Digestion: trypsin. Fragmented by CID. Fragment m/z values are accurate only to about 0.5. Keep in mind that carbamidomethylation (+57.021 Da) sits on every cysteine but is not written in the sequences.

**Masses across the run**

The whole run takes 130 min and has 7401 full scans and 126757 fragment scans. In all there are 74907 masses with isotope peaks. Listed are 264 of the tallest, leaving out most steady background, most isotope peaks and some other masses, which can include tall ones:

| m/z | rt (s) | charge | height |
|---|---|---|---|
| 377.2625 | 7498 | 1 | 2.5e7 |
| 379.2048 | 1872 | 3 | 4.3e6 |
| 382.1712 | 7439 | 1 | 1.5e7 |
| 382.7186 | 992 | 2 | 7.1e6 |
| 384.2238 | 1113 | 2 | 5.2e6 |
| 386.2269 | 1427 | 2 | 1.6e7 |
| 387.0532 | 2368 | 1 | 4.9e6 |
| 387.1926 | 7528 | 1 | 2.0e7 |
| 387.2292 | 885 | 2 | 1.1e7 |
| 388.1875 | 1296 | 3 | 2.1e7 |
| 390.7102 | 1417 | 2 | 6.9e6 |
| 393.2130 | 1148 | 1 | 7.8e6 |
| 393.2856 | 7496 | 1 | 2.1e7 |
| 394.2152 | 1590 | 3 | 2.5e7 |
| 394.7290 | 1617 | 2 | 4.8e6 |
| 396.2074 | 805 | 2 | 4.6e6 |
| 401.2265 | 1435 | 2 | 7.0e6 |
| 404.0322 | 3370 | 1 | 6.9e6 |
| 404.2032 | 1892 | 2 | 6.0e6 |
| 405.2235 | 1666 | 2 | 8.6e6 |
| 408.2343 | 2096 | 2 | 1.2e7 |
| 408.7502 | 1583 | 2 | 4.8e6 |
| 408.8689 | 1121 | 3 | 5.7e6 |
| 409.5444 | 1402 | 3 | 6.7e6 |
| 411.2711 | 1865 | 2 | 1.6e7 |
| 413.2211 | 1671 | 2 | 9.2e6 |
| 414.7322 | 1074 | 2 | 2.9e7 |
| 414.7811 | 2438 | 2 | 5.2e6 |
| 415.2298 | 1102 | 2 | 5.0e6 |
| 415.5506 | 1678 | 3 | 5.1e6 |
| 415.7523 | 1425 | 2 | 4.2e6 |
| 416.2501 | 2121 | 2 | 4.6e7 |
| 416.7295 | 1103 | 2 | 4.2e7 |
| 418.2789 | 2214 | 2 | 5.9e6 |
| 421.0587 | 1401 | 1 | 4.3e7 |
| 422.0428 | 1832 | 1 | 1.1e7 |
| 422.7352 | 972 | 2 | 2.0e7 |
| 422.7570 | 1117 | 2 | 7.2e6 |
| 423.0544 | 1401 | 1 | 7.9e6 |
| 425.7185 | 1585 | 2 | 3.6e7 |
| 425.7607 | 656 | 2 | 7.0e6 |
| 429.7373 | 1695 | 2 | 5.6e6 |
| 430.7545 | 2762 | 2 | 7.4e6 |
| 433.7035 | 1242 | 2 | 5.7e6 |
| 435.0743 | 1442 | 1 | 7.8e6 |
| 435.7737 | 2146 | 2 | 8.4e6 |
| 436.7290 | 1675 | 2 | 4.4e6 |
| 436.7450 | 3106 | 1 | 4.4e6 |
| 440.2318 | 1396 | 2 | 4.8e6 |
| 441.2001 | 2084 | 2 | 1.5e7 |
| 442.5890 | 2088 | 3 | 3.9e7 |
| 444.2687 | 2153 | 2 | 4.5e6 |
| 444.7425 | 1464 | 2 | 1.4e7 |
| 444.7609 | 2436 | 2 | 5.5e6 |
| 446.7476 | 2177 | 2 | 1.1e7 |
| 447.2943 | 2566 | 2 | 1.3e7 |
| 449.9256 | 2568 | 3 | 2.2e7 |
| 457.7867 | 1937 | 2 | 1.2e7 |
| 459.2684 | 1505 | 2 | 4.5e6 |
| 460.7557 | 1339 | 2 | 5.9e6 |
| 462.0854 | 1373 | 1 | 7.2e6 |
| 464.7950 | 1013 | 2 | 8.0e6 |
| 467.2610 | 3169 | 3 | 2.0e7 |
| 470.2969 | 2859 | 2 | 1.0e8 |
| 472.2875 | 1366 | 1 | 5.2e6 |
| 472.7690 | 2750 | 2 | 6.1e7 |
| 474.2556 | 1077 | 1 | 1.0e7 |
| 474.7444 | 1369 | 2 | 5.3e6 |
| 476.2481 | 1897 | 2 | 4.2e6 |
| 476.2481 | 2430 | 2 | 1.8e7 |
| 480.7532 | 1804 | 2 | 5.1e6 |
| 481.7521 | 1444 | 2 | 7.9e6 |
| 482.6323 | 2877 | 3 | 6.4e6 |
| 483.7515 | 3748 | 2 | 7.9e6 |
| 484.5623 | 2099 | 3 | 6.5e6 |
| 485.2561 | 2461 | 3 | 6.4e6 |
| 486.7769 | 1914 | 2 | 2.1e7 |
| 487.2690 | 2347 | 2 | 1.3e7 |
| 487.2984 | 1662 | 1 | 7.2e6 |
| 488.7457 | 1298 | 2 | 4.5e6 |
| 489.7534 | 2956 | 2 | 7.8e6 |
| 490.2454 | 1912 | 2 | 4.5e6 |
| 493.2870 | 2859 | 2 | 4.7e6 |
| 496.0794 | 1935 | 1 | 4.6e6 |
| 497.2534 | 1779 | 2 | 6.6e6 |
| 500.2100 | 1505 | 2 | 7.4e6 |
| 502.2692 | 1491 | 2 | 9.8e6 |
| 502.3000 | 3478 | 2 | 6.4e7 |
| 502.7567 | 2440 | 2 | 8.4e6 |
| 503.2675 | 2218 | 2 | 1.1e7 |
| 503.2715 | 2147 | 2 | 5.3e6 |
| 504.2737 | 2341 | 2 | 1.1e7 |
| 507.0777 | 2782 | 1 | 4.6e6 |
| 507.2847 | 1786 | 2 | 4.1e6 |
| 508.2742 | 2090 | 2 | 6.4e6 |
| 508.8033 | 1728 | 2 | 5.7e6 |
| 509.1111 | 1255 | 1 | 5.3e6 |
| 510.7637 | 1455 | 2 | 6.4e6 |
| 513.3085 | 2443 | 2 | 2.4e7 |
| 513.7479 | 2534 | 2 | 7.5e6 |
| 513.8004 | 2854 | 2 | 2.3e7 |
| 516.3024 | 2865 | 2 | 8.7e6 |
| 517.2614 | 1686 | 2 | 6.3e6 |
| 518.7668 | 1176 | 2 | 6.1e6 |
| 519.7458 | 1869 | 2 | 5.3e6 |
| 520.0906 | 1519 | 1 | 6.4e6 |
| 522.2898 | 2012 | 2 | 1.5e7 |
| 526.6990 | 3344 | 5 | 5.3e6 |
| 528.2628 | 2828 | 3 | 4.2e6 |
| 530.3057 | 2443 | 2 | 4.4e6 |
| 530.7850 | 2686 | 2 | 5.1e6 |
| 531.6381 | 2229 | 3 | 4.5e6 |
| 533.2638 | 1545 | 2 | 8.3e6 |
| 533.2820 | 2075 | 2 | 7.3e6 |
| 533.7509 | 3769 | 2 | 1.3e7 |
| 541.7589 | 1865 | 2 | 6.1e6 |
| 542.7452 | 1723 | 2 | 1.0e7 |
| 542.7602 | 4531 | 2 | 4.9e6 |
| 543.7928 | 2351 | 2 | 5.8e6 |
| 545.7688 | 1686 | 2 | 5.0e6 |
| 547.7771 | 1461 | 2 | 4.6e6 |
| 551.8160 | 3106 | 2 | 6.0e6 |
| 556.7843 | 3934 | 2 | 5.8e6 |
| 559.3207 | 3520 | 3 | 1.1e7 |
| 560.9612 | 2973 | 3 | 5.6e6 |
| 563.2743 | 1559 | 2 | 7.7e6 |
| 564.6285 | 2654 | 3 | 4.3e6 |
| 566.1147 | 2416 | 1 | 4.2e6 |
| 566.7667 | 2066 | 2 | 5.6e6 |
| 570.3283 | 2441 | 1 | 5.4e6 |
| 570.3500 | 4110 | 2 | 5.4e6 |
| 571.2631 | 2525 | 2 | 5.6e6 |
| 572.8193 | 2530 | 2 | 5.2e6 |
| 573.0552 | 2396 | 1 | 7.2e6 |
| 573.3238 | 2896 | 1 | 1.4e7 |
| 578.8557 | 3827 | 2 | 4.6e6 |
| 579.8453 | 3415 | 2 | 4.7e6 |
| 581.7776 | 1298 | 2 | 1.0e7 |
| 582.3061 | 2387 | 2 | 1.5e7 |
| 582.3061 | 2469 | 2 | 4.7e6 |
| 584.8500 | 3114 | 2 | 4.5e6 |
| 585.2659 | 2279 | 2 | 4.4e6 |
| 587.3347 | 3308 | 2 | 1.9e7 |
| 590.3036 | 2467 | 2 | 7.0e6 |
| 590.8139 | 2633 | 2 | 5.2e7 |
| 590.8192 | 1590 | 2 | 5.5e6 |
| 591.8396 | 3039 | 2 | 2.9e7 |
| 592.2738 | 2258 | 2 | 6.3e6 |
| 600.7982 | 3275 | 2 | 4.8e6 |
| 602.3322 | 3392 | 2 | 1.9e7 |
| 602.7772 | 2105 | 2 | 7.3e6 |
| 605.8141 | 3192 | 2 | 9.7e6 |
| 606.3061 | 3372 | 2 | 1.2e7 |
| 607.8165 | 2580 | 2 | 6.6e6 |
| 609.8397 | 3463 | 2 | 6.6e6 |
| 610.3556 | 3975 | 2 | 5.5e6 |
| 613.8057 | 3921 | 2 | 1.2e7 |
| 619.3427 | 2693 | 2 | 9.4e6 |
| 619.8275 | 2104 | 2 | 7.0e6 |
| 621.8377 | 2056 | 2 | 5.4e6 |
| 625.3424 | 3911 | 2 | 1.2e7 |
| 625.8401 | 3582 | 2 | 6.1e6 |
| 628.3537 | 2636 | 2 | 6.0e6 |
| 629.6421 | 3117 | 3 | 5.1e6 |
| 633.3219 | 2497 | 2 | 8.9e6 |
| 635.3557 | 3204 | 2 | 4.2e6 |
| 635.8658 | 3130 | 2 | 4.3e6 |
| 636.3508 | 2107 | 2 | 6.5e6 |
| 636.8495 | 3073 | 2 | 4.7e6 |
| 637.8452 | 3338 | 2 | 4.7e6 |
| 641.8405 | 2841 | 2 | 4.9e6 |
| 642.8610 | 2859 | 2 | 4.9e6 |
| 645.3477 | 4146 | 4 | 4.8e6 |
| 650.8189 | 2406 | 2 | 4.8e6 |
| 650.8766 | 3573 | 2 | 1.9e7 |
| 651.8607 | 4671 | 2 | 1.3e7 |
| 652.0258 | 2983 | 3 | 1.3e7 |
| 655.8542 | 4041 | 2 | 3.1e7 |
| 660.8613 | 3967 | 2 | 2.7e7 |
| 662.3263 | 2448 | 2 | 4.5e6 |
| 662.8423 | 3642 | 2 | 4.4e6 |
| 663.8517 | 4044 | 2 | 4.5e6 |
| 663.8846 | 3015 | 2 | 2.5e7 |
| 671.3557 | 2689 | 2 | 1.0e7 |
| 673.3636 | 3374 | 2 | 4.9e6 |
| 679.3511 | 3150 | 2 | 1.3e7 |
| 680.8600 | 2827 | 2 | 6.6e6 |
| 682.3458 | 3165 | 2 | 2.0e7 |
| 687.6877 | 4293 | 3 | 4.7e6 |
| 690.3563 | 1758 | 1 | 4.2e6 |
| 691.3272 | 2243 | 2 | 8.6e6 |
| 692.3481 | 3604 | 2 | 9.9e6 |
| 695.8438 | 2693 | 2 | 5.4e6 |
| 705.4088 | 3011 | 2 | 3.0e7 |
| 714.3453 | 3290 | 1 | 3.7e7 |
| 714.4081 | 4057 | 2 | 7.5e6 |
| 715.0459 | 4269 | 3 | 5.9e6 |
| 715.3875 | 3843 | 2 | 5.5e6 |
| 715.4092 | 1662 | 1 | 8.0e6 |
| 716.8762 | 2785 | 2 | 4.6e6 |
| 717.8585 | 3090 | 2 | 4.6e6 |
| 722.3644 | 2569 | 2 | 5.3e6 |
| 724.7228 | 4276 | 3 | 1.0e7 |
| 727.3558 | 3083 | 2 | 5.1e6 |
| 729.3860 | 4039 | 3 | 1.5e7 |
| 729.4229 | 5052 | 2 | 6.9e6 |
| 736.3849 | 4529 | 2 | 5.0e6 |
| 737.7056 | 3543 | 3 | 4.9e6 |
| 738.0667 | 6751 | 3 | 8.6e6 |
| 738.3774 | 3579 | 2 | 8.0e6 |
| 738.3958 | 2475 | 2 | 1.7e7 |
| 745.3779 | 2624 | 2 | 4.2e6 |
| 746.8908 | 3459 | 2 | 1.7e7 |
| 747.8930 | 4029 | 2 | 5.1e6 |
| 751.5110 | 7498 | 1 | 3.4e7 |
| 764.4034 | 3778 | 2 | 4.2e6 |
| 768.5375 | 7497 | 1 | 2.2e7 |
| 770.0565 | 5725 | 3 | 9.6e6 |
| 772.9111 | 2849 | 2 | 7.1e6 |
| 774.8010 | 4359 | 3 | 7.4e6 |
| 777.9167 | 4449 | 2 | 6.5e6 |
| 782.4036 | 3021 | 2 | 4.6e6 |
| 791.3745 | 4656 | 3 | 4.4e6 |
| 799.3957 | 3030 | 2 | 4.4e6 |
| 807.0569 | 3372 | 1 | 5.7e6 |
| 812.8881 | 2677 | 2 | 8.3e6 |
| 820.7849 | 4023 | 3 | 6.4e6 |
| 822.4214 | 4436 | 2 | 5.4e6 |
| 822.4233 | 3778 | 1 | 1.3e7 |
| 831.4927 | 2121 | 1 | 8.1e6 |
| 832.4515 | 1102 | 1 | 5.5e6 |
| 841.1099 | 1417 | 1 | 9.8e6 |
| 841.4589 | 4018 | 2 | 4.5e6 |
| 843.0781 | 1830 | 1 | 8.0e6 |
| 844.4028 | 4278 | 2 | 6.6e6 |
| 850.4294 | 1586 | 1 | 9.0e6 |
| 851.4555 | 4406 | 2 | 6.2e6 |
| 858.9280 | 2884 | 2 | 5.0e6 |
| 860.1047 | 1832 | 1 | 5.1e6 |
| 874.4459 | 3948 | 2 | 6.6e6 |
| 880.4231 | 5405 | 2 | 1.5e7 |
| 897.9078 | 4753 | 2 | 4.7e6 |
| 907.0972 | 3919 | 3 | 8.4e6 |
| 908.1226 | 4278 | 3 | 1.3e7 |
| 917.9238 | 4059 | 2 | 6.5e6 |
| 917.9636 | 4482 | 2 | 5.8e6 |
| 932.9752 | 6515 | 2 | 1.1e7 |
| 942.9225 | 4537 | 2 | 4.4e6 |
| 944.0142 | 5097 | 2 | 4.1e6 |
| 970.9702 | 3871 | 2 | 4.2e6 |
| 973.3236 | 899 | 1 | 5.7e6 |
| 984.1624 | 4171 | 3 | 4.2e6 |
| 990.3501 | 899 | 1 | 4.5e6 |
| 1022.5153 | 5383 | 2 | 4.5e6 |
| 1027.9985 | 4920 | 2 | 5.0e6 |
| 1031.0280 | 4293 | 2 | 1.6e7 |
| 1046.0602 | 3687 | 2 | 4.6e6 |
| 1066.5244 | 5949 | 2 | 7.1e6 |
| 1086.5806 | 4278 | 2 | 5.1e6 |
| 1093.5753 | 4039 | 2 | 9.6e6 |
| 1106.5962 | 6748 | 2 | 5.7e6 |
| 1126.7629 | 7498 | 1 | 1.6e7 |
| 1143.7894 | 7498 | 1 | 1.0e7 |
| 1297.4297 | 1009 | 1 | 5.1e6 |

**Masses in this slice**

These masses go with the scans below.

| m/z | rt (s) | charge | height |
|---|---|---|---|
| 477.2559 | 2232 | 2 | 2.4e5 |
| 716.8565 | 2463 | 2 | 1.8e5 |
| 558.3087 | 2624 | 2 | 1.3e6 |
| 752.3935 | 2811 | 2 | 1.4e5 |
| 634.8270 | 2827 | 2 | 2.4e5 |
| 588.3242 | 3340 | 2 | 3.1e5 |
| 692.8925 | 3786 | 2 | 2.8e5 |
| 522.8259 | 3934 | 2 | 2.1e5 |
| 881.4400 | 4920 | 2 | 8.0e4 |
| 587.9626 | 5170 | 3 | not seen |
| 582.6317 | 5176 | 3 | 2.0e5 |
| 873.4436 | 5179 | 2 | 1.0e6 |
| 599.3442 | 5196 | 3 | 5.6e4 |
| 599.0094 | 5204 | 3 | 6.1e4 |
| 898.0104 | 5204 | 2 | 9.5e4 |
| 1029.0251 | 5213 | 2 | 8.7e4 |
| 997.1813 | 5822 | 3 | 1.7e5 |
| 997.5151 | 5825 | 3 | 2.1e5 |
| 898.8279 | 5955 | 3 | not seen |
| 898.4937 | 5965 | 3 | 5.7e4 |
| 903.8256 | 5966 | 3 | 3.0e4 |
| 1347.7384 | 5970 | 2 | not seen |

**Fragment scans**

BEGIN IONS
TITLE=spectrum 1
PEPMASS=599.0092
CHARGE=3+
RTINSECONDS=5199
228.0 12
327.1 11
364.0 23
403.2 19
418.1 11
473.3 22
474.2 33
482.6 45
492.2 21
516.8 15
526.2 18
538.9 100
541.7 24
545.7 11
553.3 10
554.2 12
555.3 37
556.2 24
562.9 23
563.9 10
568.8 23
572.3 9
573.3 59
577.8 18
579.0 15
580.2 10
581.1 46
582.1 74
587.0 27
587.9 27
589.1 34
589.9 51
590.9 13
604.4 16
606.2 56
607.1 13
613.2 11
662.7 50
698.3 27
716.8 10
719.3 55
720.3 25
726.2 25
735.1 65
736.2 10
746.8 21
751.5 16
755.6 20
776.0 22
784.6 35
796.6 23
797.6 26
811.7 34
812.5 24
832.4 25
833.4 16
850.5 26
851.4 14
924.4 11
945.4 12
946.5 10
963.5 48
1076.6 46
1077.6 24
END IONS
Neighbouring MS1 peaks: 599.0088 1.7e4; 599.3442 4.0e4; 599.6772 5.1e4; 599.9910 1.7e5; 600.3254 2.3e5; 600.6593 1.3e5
Fragment annotation: {"364.0": "y3", "492.2": "y4", "606.2": "y5", "719.3": "y6", "832.4": "y7", "945.4": "y8", "735.1": "y13(2+)", "784.6": "y14(2+)", "228.0": "b2", "327.1": "b3", "751.5": "b7", "850.5": "b8", "963.5": "b9", "482.6": "b9(2+)", "1076.6": "b10", "538.9": "b10(2+)", "796.6": "b14(2+)", "474.2": "y4-H2O", "473.3": "y8(2+) or b9-H2O(2+)", "607.1": "y5 iso1", "720.3": "y6 iso1", "833.4": "y7 iso1", "851.4": "b8 iso1", "1077.6": "b10 iso1"}
Top candidate: LNVPVDLVLLLNQCGK
Match confidence: confident, 99%

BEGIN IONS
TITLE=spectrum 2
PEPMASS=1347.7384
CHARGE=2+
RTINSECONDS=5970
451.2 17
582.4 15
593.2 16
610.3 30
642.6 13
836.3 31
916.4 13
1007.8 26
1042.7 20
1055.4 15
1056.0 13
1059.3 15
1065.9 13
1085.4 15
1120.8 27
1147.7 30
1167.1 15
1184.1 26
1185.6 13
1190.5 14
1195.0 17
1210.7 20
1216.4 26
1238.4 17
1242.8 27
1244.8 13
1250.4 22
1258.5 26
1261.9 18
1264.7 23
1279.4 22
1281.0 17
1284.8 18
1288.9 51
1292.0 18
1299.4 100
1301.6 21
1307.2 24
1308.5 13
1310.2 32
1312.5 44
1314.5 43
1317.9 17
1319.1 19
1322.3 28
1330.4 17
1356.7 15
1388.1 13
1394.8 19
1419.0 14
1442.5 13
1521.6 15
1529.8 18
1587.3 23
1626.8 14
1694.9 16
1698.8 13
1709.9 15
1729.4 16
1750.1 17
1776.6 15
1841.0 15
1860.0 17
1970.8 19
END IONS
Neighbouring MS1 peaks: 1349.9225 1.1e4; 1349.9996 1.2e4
Fragment annotation: {"610.3": "y6", "836.3": "y8", "1970.8": "b19", "593.2": "y6-NH3", "1314.5": "a13"}
Top candidate: GFLGQPQLESALTGMDLVIIPAGIPR isolated at M+1
Match confidence: unlikely, 25%

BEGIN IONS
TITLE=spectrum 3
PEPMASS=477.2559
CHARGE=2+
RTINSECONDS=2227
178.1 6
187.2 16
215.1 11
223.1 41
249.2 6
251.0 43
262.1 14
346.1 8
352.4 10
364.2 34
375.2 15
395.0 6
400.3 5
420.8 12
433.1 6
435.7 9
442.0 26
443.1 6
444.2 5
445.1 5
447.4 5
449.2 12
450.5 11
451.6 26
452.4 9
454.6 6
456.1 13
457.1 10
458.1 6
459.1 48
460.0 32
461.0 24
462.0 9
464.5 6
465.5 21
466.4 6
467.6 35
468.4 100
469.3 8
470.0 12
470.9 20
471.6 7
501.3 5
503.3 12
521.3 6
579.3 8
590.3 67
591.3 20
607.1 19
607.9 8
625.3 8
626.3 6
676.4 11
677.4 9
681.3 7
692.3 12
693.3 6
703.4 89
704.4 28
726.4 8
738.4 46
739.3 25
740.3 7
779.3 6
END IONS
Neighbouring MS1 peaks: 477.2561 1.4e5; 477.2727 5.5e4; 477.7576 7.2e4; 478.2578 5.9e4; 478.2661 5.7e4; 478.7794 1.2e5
Fragment annotation: {"262.1": "y2", "375.2": "y3", "503.3": "y4", "590.3": "y5", "703.4": "y6", "352.4": "y6(2+)", "251.0": "b2", "364.2": "b3", "579.3": "b5", "692.3": "b6", "779.3": "b7", "346.1": "b3-H2O", "223.1": "a2", "468.4": "parent-H2O(2+)", "591.3": "y5 iso1", "693.3": "b6 iso1", "704.4": "y6 iso1"}
Top candidate: SYLSQISR
Match confidence: confident, 99%

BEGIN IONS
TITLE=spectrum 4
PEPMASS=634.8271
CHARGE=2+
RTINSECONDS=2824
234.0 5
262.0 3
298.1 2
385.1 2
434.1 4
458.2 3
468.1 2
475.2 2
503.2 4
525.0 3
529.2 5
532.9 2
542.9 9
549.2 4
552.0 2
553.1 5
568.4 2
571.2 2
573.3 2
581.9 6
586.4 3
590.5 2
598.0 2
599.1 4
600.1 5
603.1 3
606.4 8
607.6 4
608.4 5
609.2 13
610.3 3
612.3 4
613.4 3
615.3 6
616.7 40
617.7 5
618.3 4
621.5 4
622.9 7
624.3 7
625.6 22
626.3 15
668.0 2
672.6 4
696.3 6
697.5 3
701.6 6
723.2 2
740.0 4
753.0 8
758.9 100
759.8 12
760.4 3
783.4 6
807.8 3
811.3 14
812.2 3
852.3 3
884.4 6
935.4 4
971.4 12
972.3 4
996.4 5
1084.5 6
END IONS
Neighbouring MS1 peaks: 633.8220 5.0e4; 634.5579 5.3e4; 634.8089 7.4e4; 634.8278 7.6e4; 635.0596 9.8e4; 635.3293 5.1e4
Fragment annotation: {"434.1": "y4", "549.2": "y5", "696.3": "y6", "783.4": "y7", "884.4": "y8", "971.4": "y9", "1084.5": "y10", "542.9": "y10(2+)", "573.3": "b6", "625.6": "parent-H2O(2+)", "972.3": "y9 iso1"}
Top candidate: ALLSTSFDSTAR
Match confidence: confident, 99%

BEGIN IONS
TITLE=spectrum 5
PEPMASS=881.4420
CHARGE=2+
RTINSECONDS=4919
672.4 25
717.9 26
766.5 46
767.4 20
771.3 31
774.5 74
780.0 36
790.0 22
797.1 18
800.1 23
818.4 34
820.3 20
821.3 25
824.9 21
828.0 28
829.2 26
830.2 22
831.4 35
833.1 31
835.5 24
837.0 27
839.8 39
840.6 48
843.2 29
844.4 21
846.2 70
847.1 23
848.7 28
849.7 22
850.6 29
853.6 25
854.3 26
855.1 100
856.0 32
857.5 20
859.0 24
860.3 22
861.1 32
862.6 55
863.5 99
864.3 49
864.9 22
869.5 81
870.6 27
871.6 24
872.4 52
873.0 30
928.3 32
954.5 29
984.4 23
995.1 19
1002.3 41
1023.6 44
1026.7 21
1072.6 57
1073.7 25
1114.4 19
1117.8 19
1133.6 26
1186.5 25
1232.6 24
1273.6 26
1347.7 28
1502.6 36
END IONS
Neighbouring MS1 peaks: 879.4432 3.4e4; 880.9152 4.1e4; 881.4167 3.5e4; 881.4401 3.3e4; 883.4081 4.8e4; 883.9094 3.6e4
Fragment annotation: {"672.4": "y6", "771.3": "y7", "1072.6": "y10", "1232.6": "y11", "1347.7": "y12", "717.9": "y13(2+)", "774.5": "y14(2+)", "1502.6": "b14", "872.4": "parent-H2O(2+)", "1073.7": "y10 iso1"}
Top candidate: VDLSDCGPM(+15.99)VLDALLK
Match confidence: confident, 99%

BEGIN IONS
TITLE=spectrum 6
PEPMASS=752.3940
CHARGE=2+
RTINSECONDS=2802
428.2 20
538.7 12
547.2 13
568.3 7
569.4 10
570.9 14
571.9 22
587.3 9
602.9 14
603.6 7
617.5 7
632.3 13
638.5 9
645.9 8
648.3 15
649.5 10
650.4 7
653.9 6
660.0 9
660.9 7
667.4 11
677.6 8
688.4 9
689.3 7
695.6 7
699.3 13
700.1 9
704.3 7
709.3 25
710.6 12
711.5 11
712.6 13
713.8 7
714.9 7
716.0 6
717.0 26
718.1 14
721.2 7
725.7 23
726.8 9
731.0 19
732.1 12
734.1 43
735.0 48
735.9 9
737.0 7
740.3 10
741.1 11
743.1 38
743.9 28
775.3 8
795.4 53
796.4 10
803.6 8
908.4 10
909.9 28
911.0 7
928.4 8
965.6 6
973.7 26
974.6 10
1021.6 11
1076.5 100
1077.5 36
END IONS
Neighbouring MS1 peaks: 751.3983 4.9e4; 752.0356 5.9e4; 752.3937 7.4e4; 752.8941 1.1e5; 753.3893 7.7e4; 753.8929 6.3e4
Fragment annotation: {"547.2": "y5", "648.3": "y6", "795.4": "y7", "908.4": "y8", "1076.5": "y10", "538.7": "y10(2+)", "602.9": "y11(2+)", "667.4": "y12(2+)", "428.2": "b4", "709.3": "b7", "568.3": "a6", "743.1": "parent-H2O(2+)", "796.4": "y7 iso1", "1077.5": "y10 iso1"}
Top candidate: VAEQPAIFTGSEVR
Match confidence: confident, 99%

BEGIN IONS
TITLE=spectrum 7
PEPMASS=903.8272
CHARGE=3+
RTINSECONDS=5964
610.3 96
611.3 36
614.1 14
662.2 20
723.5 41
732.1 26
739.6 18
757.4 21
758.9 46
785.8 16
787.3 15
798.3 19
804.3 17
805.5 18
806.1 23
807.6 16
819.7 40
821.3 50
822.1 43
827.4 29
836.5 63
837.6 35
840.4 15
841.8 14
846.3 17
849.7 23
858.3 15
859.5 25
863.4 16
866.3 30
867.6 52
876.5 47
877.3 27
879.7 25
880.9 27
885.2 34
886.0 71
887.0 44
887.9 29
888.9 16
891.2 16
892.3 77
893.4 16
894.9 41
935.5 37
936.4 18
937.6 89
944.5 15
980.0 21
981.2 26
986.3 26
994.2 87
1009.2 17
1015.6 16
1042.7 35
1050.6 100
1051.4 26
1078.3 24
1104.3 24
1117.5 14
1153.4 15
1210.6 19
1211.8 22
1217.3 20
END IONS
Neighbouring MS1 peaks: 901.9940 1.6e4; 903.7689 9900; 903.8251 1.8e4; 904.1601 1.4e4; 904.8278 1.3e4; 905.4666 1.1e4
Fragment annotation: {"610.3": "y6", "723.5": "y7", "836.5": "y8", "935.5": "y9", "1104.3": "y21(2+)", "937.6": "b18(2+)", "994.2": "b19(2+)", "1050.6": "b20(2+)", "611.3": "y6 iso1", "837.6": "y8 iso1", "936.4": "y9 iso1"}
Top candidate: GFLGQPQLESALTGM(+15.99)DLVIIPAGIPR
Match confidence: probable, 90%

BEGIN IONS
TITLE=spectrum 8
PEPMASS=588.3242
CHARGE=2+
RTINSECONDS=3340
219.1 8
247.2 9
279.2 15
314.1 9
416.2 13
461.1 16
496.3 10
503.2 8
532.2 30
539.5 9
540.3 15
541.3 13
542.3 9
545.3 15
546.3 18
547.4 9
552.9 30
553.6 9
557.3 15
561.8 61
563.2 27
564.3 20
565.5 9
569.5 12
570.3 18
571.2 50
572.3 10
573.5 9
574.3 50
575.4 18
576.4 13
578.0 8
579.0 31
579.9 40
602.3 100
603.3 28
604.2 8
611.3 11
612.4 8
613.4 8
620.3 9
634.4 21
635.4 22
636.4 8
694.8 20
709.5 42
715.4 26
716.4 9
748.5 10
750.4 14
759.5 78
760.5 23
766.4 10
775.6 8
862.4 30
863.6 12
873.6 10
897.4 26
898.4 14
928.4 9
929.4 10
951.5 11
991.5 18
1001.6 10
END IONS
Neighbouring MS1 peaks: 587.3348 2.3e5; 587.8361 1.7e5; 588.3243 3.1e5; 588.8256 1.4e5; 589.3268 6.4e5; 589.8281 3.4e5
Fragment annotation: {"416.2": "y3", "545.3": "y4", "602.3": "y5", "715.4": "y6", "862.4": "y7", "991.5": "y8", "496.3": "y8(2+)", "314.1": "b3", "461.1": "b4", "574.3": "b5", "1001.6": "b9", "579.0": "parent-H2O(2+)", "575.4": "b5 iso1", "603.3": "y5 iso1", "716.4": "y6 iso1", "863.6": "y7 iso1"}
Top candidate: LAEFLGEIQR
Match confidence: confident, 99%

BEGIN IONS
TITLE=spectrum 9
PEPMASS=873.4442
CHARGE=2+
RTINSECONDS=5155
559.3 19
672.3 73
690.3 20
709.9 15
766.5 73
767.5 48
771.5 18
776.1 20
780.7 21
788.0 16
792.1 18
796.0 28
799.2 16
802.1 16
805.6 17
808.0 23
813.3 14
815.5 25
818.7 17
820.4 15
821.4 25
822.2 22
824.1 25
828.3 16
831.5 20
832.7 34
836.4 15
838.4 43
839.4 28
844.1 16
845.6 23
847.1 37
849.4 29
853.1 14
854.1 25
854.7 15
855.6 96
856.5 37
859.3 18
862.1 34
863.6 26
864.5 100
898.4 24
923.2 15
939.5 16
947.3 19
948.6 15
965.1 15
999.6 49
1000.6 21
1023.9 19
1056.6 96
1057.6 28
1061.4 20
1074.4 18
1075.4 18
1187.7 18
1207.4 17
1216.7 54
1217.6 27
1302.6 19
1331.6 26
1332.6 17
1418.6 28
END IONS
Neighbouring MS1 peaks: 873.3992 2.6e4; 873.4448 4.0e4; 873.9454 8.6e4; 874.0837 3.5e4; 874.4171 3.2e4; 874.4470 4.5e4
Compared with scan 5, the neutral mass is about 16.00 Da lighter. The peaks in common include that scan's y6 and y7. Shifted by that mass, divided by the ion's charge: that scan's y10 to 1056.6, y11 to 1216.7, y12 to 1331.6, y13(2+) to 709.9, y14(2+) to 766.5.
Fragment annotation: {"559.3": "y5", "672.3": "y6", "771.5": "y7", "999.6": "y9", "1056.6": "y10", "1216.7": "y11", "1331.6": "y12", "1418.6": "y13", "709.9": "y13(2+)", "766.5": "y14(2+)", "824.1": "y15(2+)", "690.3": "b6", "1074.4": "b10", "1187.7": "b11", "1302.6": "b12", "864.5": "parent-H2O(2+)", "1000.6": "y9 iso1", "1057.6": "y10 iso1", "1217.6": "y11 iso1", "1332.6": "y12 iso1"}
Top candidate: VDLSDCGPMVLDALLK
Match confidence: confident, 99%

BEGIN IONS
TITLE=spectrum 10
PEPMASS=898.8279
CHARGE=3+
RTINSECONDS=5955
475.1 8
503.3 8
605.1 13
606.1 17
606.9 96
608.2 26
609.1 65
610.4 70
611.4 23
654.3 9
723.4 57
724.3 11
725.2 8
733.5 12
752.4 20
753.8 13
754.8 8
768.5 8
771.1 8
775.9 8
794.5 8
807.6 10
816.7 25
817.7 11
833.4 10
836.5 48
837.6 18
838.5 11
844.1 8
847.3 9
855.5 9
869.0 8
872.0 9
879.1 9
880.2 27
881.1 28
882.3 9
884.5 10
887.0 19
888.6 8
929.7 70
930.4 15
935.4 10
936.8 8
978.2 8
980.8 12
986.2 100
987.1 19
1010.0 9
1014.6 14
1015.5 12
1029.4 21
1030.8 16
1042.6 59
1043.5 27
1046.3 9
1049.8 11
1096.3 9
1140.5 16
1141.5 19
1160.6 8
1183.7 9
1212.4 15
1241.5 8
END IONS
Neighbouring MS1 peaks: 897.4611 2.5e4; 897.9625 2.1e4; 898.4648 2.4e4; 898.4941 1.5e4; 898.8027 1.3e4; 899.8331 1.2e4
Fragment annotation: {"610.4": "y6", "723.4": "y7", "836.5": "y8", "935.4": "y9", "1096.3": "y21(2+)", "1160.6": "y22(2+)", "503.3": "b5", "1241.5": "b12", "880.2": "b17(2+)", "929.7": "b18(2+)", "986.2": "b19(2+)", "1042.6": "b20(2+)", "611.4": "y6 iso1", "724.3": "y7 iso1", "837.6": "y8 iso1"}
Top candidate: GFLGQPQLESALTGMDLVIIPAGIPR isolated at M+1
Match confidence: probable, 90%

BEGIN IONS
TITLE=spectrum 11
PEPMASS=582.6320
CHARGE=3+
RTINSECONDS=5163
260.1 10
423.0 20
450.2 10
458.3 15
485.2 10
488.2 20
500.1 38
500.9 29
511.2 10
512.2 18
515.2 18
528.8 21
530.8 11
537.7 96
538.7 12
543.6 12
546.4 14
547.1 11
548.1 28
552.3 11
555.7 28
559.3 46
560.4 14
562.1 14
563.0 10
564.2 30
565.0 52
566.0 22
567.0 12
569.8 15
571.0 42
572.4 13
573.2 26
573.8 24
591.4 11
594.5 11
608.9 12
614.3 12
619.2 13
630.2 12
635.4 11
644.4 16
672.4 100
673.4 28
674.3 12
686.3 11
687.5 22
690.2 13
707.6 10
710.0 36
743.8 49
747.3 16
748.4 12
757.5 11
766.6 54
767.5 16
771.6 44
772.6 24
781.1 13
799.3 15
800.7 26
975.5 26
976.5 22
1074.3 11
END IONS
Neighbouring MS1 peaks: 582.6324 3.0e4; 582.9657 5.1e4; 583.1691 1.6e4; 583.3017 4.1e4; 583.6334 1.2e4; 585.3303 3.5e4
The same neutral mass as scan 9, at another charge and at about the same time. Recurring here: that scan's b6, b10, y5, y6, y7, y13(2+) and y14(2+).
Fragment annotation: {"260.1": "y2", "559.3": "y5", "672.4": "y6", "771.6": "y7", "500.1": "y9(2+)", "608.9": "y11(2+)", "710.0": "y13(2+)", "766.6": "y14(2+)", "690.2": "b6", "747.3": "b7", "423.0": "b8(2+)", "975.5": "b9", "488.2": "b9(2+)", "1074.3": "b10", "537.7": "b10(2+)", "594.5": "b11(2+)", "687.5": "b13(2+)", "743.8": "b14(2+)", "800.7": "b15(2+)", "512.2": "b5-H2O", "528.8": "y10(2+) or b10-H2O(2+)", "560.4": "y5 iso1", "673.4": "y6 iso1", "772.6": "y7 iso1"}
Top candidate: VDLSDCGPMVLDALLK
Match confidence: confident, 99%

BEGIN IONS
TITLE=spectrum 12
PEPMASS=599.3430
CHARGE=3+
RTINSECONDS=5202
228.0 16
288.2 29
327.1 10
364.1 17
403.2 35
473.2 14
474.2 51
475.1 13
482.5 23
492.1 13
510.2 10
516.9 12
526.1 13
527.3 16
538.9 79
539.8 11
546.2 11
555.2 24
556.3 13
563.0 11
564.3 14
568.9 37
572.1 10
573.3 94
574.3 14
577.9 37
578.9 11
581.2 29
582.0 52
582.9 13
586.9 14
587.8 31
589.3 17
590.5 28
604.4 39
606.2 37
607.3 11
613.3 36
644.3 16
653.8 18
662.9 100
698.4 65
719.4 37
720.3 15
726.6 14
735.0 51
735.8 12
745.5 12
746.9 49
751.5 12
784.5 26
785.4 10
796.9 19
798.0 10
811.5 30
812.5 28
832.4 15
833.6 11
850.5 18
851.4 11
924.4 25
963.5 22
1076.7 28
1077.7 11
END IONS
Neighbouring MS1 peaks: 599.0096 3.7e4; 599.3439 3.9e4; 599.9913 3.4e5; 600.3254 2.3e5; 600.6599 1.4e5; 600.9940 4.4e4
Fragment annotation: {"364.1": "y3", "492.1": "y4", "606.2": "y5", "719.4": "y6", "832.4": "y7", "735.0": "y13(2+)", "784.5": "y14(2+)", "228.0": "b2", "327.1": "b3", "751.5": "b7", "850.5": "b8", "963.5": "b9", "482.5": "b9(2+)", "1076.7": "b10", "538.9": "b10(2+)", "474.2": "y4-H2O", "589.3": "y5-NH3", "473.2": "y8(2+) or b9-H2O(2+)", "475.1": "y4-H2O iso1", "607.3": "y5 iso1", "720.3": "y6 iso1", "851.4": "b8 iso1", "1077.7": "b10 iso1"}
Top candidate: LNVPVDLVLLLNQCGK isolated at M+1
Match confidence: confident, 99%

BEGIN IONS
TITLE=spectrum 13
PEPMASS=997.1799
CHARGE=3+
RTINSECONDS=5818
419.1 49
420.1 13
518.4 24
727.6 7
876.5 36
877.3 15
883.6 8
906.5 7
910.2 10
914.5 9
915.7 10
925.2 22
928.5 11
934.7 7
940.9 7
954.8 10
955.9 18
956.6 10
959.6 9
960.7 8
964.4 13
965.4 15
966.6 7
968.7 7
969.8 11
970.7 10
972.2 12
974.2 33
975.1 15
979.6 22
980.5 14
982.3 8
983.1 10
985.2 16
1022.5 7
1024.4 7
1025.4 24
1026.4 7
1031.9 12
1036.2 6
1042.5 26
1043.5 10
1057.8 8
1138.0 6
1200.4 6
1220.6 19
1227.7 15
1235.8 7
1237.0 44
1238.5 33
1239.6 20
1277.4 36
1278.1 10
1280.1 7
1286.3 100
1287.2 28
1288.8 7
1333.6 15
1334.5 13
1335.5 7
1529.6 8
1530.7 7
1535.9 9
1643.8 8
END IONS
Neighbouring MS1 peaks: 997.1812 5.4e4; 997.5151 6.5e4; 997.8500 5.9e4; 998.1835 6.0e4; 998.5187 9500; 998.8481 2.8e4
Fragment annotation: {"419.1": "y3", "518.4": "y4", "1025.4": "y9", "876.5": "y17(2+)", "1031.9": "y20(2+)", "928.5": "b8", "1042.5": "b9", "1238.5": "b11", "1535.9": "b14", "983.1": "b19(2+)", "1237.0": "b24(2+)", "1286.3": "b25(2+)", "965.4": "y19-H2O(2+)", "1022.5": "y20-H2O(2+)", "1280.1": "y24-H2O(2+)", "1024.4": "b9-H2O", "1220.6": "b11-H2O", "1227.7": "b24-H2O(2+)", "1277.4": "b25-H2O(2+)", "974.2": "y19(2+) or b19-H2O(2+)", "420.1": "y3 iso1", "1026.4": "y9 iso1", "1043.5": "b9 iso1", "1239.6": "b11 iso1"}
Top candidate: SLLVWDLTNPVPSLGDGTVGTDYAVPFR
Match confidence: probable, 90%

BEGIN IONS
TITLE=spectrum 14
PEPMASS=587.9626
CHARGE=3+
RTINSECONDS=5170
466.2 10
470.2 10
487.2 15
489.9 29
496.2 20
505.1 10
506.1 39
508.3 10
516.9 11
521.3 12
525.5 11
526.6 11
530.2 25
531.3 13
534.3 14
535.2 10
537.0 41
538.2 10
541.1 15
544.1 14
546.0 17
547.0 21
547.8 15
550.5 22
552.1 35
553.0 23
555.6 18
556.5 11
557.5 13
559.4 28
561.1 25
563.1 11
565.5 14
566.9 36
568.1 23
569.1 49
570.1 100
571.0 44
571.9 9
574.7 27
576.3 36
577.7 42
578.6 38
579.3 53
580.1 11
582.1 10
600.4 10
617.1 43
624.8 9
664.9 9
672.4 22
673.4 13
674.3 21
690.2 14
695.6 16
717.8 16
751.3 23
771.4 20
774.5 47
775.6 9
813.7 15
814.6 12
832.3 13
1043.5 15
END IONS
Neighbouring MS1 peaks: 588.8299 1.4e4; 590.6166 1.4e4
The same neutral mass as scan 5, at another charge, but 4 min later. Recurring here: scan 5's y6, y7, y13(2+) and y14(2+).
Fragment annotation: {"559.4": "y5", "672.4": "y6", "771.4": "y7", "508.3": "y9(2+)", "537.0": "y10(2+)", "617.1": "y11(2+)", "674.3": "y12(2+)", "717.8": "y13(2+)", "774.5": "y14(2+)", "832.3": "y15(2+)", "530.2": "b5", "690.2": "b6", "496.2": "b9(2+)", "546.0": "b10(2+)", "695.6": "b13(2+)", "582.1": "parent-H2O(3+)", "673.4": "y6 iso1"}
Top candidate: VDLSDCGPM(+15.99)VLDALLK
Match confidence: confident, 99%

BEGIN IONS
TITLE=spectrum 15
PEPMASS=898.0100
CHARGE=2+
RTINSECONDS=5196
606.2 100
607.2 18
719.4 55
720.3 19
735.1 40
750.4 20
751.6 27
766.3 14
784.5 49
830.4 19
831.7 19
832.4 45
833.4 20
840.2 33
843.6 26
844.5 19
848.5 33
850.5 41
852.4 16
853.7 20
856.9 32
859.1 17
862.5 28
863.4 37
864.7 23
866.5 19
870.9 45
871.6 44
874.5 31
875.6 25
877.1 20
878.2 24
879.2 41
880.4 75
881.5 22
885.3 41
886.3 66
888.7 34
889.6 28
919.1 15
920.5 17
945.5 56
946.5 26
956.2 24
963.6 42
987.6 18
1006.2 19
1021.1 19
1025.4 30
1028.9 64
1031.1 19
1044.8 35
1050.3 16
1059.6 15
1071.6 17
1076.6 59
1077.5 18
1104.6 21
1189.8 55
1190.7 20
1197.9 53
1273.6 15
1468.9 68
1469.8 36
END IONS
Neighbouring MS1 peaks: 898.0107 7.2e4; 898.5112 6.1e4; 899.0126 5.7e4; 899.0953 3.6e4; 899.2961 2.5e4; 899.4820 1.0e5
Same neutral mass as scan 1, at another charge and at about the same time. Recurring here: that scan's b9, b10, y5, y6, y7, y8, y13(2+) and y14(2+).
Fragment annotation: {"606.2": "y5", "719.4": "y6", "832.4": "y7", "945.5": "y8", "1044.8": "y9", "1468.9": "y13", "735.1": "y13(2+)", "784.5": "y14(2+)", "850.5": "b8", "963.6": "b9", "1076.6": "b10", "1189.8": "b11", "1059.6": "b10-NH3", "607.2": "y5 iso1", "720.3": "y6 iso1", "833.4": "y7 iso1", "1077.5": "b10 iso1", "1190.7": "b11 iso1", "1469.8": "y13 iso1"}
Top candidate: LNVPVDLVLLLNQCGK
Match confidence: probable, 90%

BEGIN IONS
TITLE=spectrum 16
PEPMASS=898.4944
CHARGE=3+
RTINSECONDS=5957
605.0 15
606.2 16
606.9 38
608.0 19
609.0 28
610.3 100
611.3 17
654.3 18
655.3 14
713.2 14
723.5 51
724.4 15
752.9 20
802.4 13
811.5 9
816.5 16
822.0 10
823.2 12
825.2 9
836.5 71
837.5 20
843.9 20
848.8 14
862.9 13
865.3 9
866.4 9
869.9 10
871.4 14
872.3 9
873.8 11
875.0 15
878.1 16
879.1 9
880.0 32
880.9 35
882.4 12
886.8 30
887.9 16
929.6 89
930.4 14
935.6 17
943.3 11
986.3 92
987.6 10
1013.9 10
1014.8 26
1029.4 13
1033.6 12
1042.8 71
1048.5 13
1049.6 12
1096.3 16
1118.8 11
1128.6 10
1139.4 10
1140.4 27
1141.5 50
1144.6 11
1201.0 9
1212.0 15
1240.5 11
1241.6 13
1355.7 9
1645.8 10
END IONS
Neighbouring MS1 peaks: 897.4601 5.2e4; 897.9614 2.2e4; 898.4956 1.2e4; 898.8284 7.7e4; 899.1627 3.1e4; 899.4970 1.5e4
Relative to scan 7, this peptide measures about 16.00 Da lighter. The peaks in common include that scan's y6, y7, y8 and y9. Shifted by that mass, divided by the ion's charge: that scan's b18(2+) to 929.6, b19(2+) to 986.3, b20(2+) to 1042.8, y21(2+) to 1096.3.
Fragment annotation: {"610.3": "y6", "723.5": "y7", "836.5": "y8", "935.6": "y9", "862.9": "y17(2+)", "1096.3": "y21(2+)", "1128.6": "b11", "1241.6": "b12", "1645.8": "b16", "880.0": "b17(2+)", "929.6": "b18(2+)", "986.3": "b19(2+)", "1042.8": "b20(2+)", "1212.0": "b24(2+)", "1033.6": "b20-H2O(2+)", "611.3": "y6 iso1", "724.4": "y7 iso1", "837.5": "y8 iso1"}
Top candidate: GFLGQPQLESALTGMDLVIIPAGIPR
Match confidence: probable, 90%

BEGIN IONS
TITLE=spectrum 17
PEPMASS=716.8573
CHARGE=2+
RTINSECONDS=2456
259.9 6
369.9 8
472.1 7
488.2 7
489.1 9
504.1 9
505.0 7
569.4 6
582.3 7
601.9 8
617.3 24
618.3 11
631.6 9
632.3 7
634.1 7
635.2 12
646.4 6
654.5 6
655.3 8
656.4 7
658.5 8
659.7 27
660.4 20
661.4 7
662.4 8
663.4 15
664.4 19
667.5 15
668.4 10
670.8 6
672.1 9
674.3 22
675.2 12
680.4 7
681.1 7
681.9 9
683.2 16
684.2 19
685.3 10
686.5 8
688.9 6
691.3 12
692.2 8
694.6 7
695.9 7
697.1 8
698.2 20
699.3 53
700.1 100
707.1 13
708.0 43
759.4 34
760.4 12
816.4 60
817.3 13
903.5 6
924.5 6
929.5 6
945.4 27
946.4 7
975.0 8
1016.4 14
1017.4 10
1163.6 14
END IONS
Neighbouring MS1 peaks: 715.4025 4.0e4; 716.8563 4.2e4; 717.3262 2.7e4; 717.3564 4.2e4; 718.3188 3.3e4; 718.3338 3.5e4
Fragment annotation: {"504.1": "y4", "662.4": "y6", "759.4": "y7", "816.4": "y8", "945.4": "y9", "1016.4": "y10", "1163.6": "y11", "582.3": "y11(2+)", "667.5": "y13(2+)", "488.2": "b5", "617.3": "b6", "674.3": "b7", "929.5": "b10", "646.4": "a7", "708.0": "parent-H2O(2+)", "618.3": "b6 iso1", "675.2": "b7 iso1", "760.4": "y7 iso1", "817.3": "y8 iso1", "946.4": "y9 iso1", "1017.4": "y10 iso1"}
Top candidate: VAVFAEGPSAEEAR
Match confidence: confident, 99%

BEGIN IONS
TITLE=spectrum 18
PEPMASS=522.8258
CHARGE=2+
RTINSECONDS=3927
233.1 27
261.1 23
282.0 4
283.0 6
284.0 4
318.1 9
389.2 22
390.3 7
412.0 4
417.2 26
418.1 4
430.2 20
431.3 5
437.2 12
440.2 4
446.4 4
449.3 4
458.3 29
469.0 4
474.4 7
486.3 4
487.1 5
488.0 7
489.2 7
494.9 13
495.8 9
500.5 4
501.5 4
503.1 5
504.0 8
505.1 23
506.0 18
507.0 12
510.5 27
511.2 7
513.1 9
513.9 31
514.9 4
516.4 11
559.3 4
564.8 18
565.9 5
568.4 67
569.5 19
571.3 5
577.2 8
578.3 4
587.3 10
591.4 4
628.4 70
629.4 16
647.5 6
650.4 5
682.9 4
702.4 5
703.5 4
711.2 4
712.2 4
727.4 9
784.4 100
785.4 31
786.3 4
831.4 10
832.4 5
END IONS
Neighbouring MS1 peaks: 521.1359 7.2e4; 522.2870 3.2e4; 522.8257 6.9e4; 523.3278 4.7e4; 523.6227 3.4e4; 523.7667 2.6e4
Fragment annotation: {"458.3": "y4", "571.3": "y5", "628.4": "y6", "727.4": "y7", "784.4": "y8", "261.1": "b2", "318.1": "b3", "417.2": "b4", "587.3": "b6", "233.1": "a2", "389.2": "a4", "559.3": "a6", "513.9": "parent-H2O(2+)", "418.1": "b4 iso1", "629.4": "y6 iso1"}
Top candidate: FLGVGLPTLK
Match confidence: confident, 99%

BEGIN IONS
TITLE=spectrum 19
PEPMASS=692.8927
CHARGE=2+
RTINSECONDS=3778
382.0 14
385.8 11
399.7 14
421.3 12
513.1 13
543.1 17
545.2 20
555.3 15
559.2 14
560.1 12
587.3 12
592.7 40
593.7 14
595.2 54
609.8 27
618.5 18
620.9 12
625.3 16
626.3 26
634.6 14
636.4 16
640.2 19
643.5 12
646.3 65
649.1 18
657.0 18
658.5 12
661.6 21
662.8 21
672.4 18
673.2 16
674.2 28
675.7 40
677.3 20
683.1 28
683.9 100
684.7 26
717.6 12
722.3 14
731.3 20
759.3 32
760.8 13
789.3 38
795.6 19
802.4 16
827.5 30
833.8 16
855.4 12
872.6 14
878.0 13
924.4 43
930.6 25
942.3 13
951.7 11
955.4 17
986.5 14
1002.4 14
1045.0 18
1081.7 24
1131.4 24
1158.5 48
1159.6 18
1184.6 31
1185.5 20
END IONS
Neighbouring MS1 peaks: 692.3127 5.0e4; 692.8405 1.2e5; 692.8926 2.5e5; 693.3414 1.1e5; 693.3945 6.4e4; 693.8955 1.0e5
Fragment annotation: {"545.2": "y4", "646.3": "y5", "759.3": "y6", "872.6": "y7", "986.5": "y8", "1158.5": "y10", "636.4": "y11(2+)", "513.1": "b5", "626.3": "b6", "1081.7": "b10", "855.4": "y7-NH3", "683.9": "parent-H2O(2+)", "1159.6": "y10 iso1"}
Top candidate: IIDGNLLTQIER
Match confidence: confident, 99%

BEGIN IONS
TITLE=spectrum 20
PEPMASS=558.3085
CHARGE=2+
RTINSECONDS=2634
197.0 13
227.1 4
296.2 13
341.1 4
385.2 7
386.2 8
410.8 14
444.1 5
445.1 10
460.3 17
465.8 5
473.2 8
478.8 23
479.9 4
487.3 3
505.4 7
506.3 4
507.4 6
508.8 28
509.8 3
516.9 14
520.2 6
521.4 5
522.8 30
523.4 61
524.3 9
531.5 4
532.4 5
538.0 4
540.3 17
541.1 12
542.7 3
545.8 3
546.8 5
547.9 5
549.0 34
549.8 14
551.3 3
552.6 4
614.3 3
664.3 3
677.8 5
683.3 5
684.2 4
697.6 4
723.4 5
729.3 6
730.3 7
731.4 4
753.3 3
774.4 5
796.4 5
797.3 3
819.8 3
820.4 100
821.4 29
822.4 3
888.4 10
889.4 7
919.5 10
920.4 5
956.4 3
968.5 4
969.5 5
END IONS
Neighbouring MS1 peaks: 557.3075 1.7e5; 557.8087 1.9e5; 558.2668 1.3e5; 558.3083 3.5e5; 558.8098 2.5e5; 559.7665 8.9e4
Fragment annotation: {"507.4": "y4", "723.4": "y6", "820.4": "y7", "410.8": "y7(2+)", "919.5": "y8", "460.3": "y8(2+)", "508.8": "y9(2+)", "197.0": "b2", "296.2": "b3", "969.5": "b9", "549.0": "parent-H2O(2+)", "821.4": "y7 iso1", "920.4": "y8 iso1"}
Top candidate: VPVPESVNFK
Match confidence: confident, 99%

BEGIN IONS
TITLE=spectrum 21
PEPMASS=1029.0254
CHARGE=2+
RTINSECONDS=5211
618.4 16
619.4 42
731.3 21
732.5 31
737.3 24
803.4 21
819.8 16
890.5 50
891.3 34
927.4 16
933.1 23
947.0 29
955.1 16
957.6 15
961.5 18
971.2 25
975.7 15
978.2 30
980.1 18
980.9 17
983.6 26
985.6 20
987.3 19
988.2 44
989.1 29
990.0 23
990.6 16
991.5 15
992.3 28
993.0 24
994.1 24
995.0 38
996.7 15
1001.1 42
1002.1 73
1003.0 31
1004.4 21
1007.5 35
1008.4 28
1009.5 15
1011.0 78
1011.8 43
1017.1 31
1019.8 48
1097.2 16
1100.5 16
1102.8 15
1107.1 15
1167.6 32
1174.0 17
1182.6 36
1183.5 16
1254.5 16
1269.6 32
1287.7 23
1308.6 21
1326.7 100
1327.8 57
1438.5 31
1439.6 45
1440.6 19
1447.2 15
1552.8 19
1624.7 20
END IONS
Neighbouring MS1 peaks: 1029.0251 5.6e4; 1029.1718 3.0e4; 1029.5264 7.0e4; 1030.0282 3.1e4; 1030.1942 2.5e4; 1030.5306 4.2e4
Fragment annotation: {"619.4": "y6", "732.5": "y7", "803.4": "y8", "890.5": "y9", "1182.6": "y11", "1269.6": "y12", "1326.7": "y13", "1439.6": "y14", "1552.8": "y15", "618.4": "b5", "731.3": "b6", "1167.6": "b10", "1254.5": "b11", "1624.7": "b15", "891.3": "y9 iso1", "1183.5": "y11 iso1", "1327.8": "y13 iso1", "1440.6": "y14 iso1"}
Top candidate: YLLDILGSYESALGEQSAK
Match confidence: confident, 99%

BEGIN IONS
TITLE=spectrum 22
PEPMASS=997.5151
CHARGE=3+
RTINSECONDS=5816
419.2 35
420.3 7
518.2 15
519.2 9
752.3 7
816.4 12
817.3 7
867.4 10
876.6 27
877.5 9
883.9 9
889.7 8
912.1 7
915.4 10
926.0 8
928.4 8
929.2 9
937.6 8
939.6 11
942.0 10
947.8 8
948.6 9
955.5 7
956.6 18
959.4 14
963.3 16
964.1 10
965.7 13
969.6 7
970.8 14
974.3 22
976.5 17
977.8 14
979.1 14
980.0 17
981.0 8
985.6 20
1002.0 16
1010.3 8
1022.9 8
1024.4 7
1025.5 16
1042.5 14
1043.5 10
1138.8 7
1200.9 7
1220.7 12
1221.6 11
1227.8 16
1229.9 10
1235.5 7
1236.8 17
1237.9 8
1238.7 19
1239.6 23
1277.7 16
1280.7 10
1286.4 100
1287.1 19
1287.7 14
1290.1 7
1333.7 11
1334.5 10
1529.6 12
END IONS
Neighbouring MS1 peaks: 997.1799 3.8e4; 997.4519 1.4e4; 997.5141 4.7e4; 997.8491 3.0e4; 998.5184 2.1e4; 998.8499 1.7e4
Fragment annotation: {"419.2": "y3", "518.2": "y4", "752.3": "y6", "867.4": "y7", "1025.5": "y9", "876.6": "y17(2+)", "926.0": "y18(2+)", "1138.8": "y22(2+)", "928.4": "b8", "1042.5": "b9", "1238.7": "b11", "1200.9": "b23(2+)", "1236.8": "b24(2+)", "1286.4": "b25(2+)", "1024.4": "b9-H2O", "1220.7": "b11-H2O", "1227.8": "b24-H2O(2+)", "420.3": "y3 iso1", "1043.5": "b9 iso1"}
Top candidate: SLLVWDLTNPVPSLGDGTVGTDYAVPFR isolated at M+1
Match confidence: probable, 90%

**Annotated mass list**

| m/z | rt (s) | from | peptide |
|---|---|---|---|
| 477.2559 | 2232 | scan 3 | SYLSQISR |
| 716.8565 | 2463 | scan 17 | VAVFAEGPSAEEAR |
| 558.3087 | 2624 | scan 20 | VPVPESVNFK |
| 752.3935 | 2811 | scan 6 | VAEQPAIFTGSEVR |
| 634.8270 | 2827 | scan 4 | ALLSTSFDSTAR |
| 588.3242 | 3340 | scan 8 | LAEFLGEIQR |
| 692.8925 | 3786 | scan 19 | IIDGNLLTQIER |
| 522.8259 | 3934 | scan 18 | FLGVGLPTLK |
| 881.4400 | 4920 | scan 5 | VDLSDCGPM(+15.99)VLDALLK |
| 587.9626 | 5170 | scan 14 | VDLSDCGPM(+15.99)VLDALLK |
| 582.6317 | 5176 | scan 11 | VDLSDCGPMVLDALLK |
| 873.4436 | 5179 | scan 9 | VDLSDCGPMVLDALLK |
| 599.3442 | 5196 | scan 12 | LNVPVDLVLLLNQCGK isolated at M+1 |
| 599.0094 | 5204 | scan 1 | LNVPVDLVLLLNQCGK |
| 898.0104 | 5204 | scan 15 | LNVPVDLVLLLNQCGK |
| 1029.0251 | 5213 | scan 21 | YLLDILGSYESALGEQSAK |
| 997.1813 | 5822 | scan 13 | SLLVWDLTNPVPSLGDGTVGTDYAVPFR |
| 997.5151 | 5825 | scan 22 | SLLVWDLTNPVPSLGDGTVGTDYAVPFR isolated at M+1 |
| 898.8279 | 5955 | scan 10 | GFLGQPQLESALTGMDLVIIPAGIPR isolated at M+1 |
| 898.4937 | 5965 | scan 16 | GFLGQPQLESALTGMDLVIIPAGIPR |
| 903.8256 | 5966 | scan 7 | GFLGQPQLESALTGM(+15.99)DLVIIPAGIPR |
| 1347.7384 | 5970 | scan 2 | GFLGQPQLESALTGMDLVIIPAGIPR isolated at M+1 (only a guess) |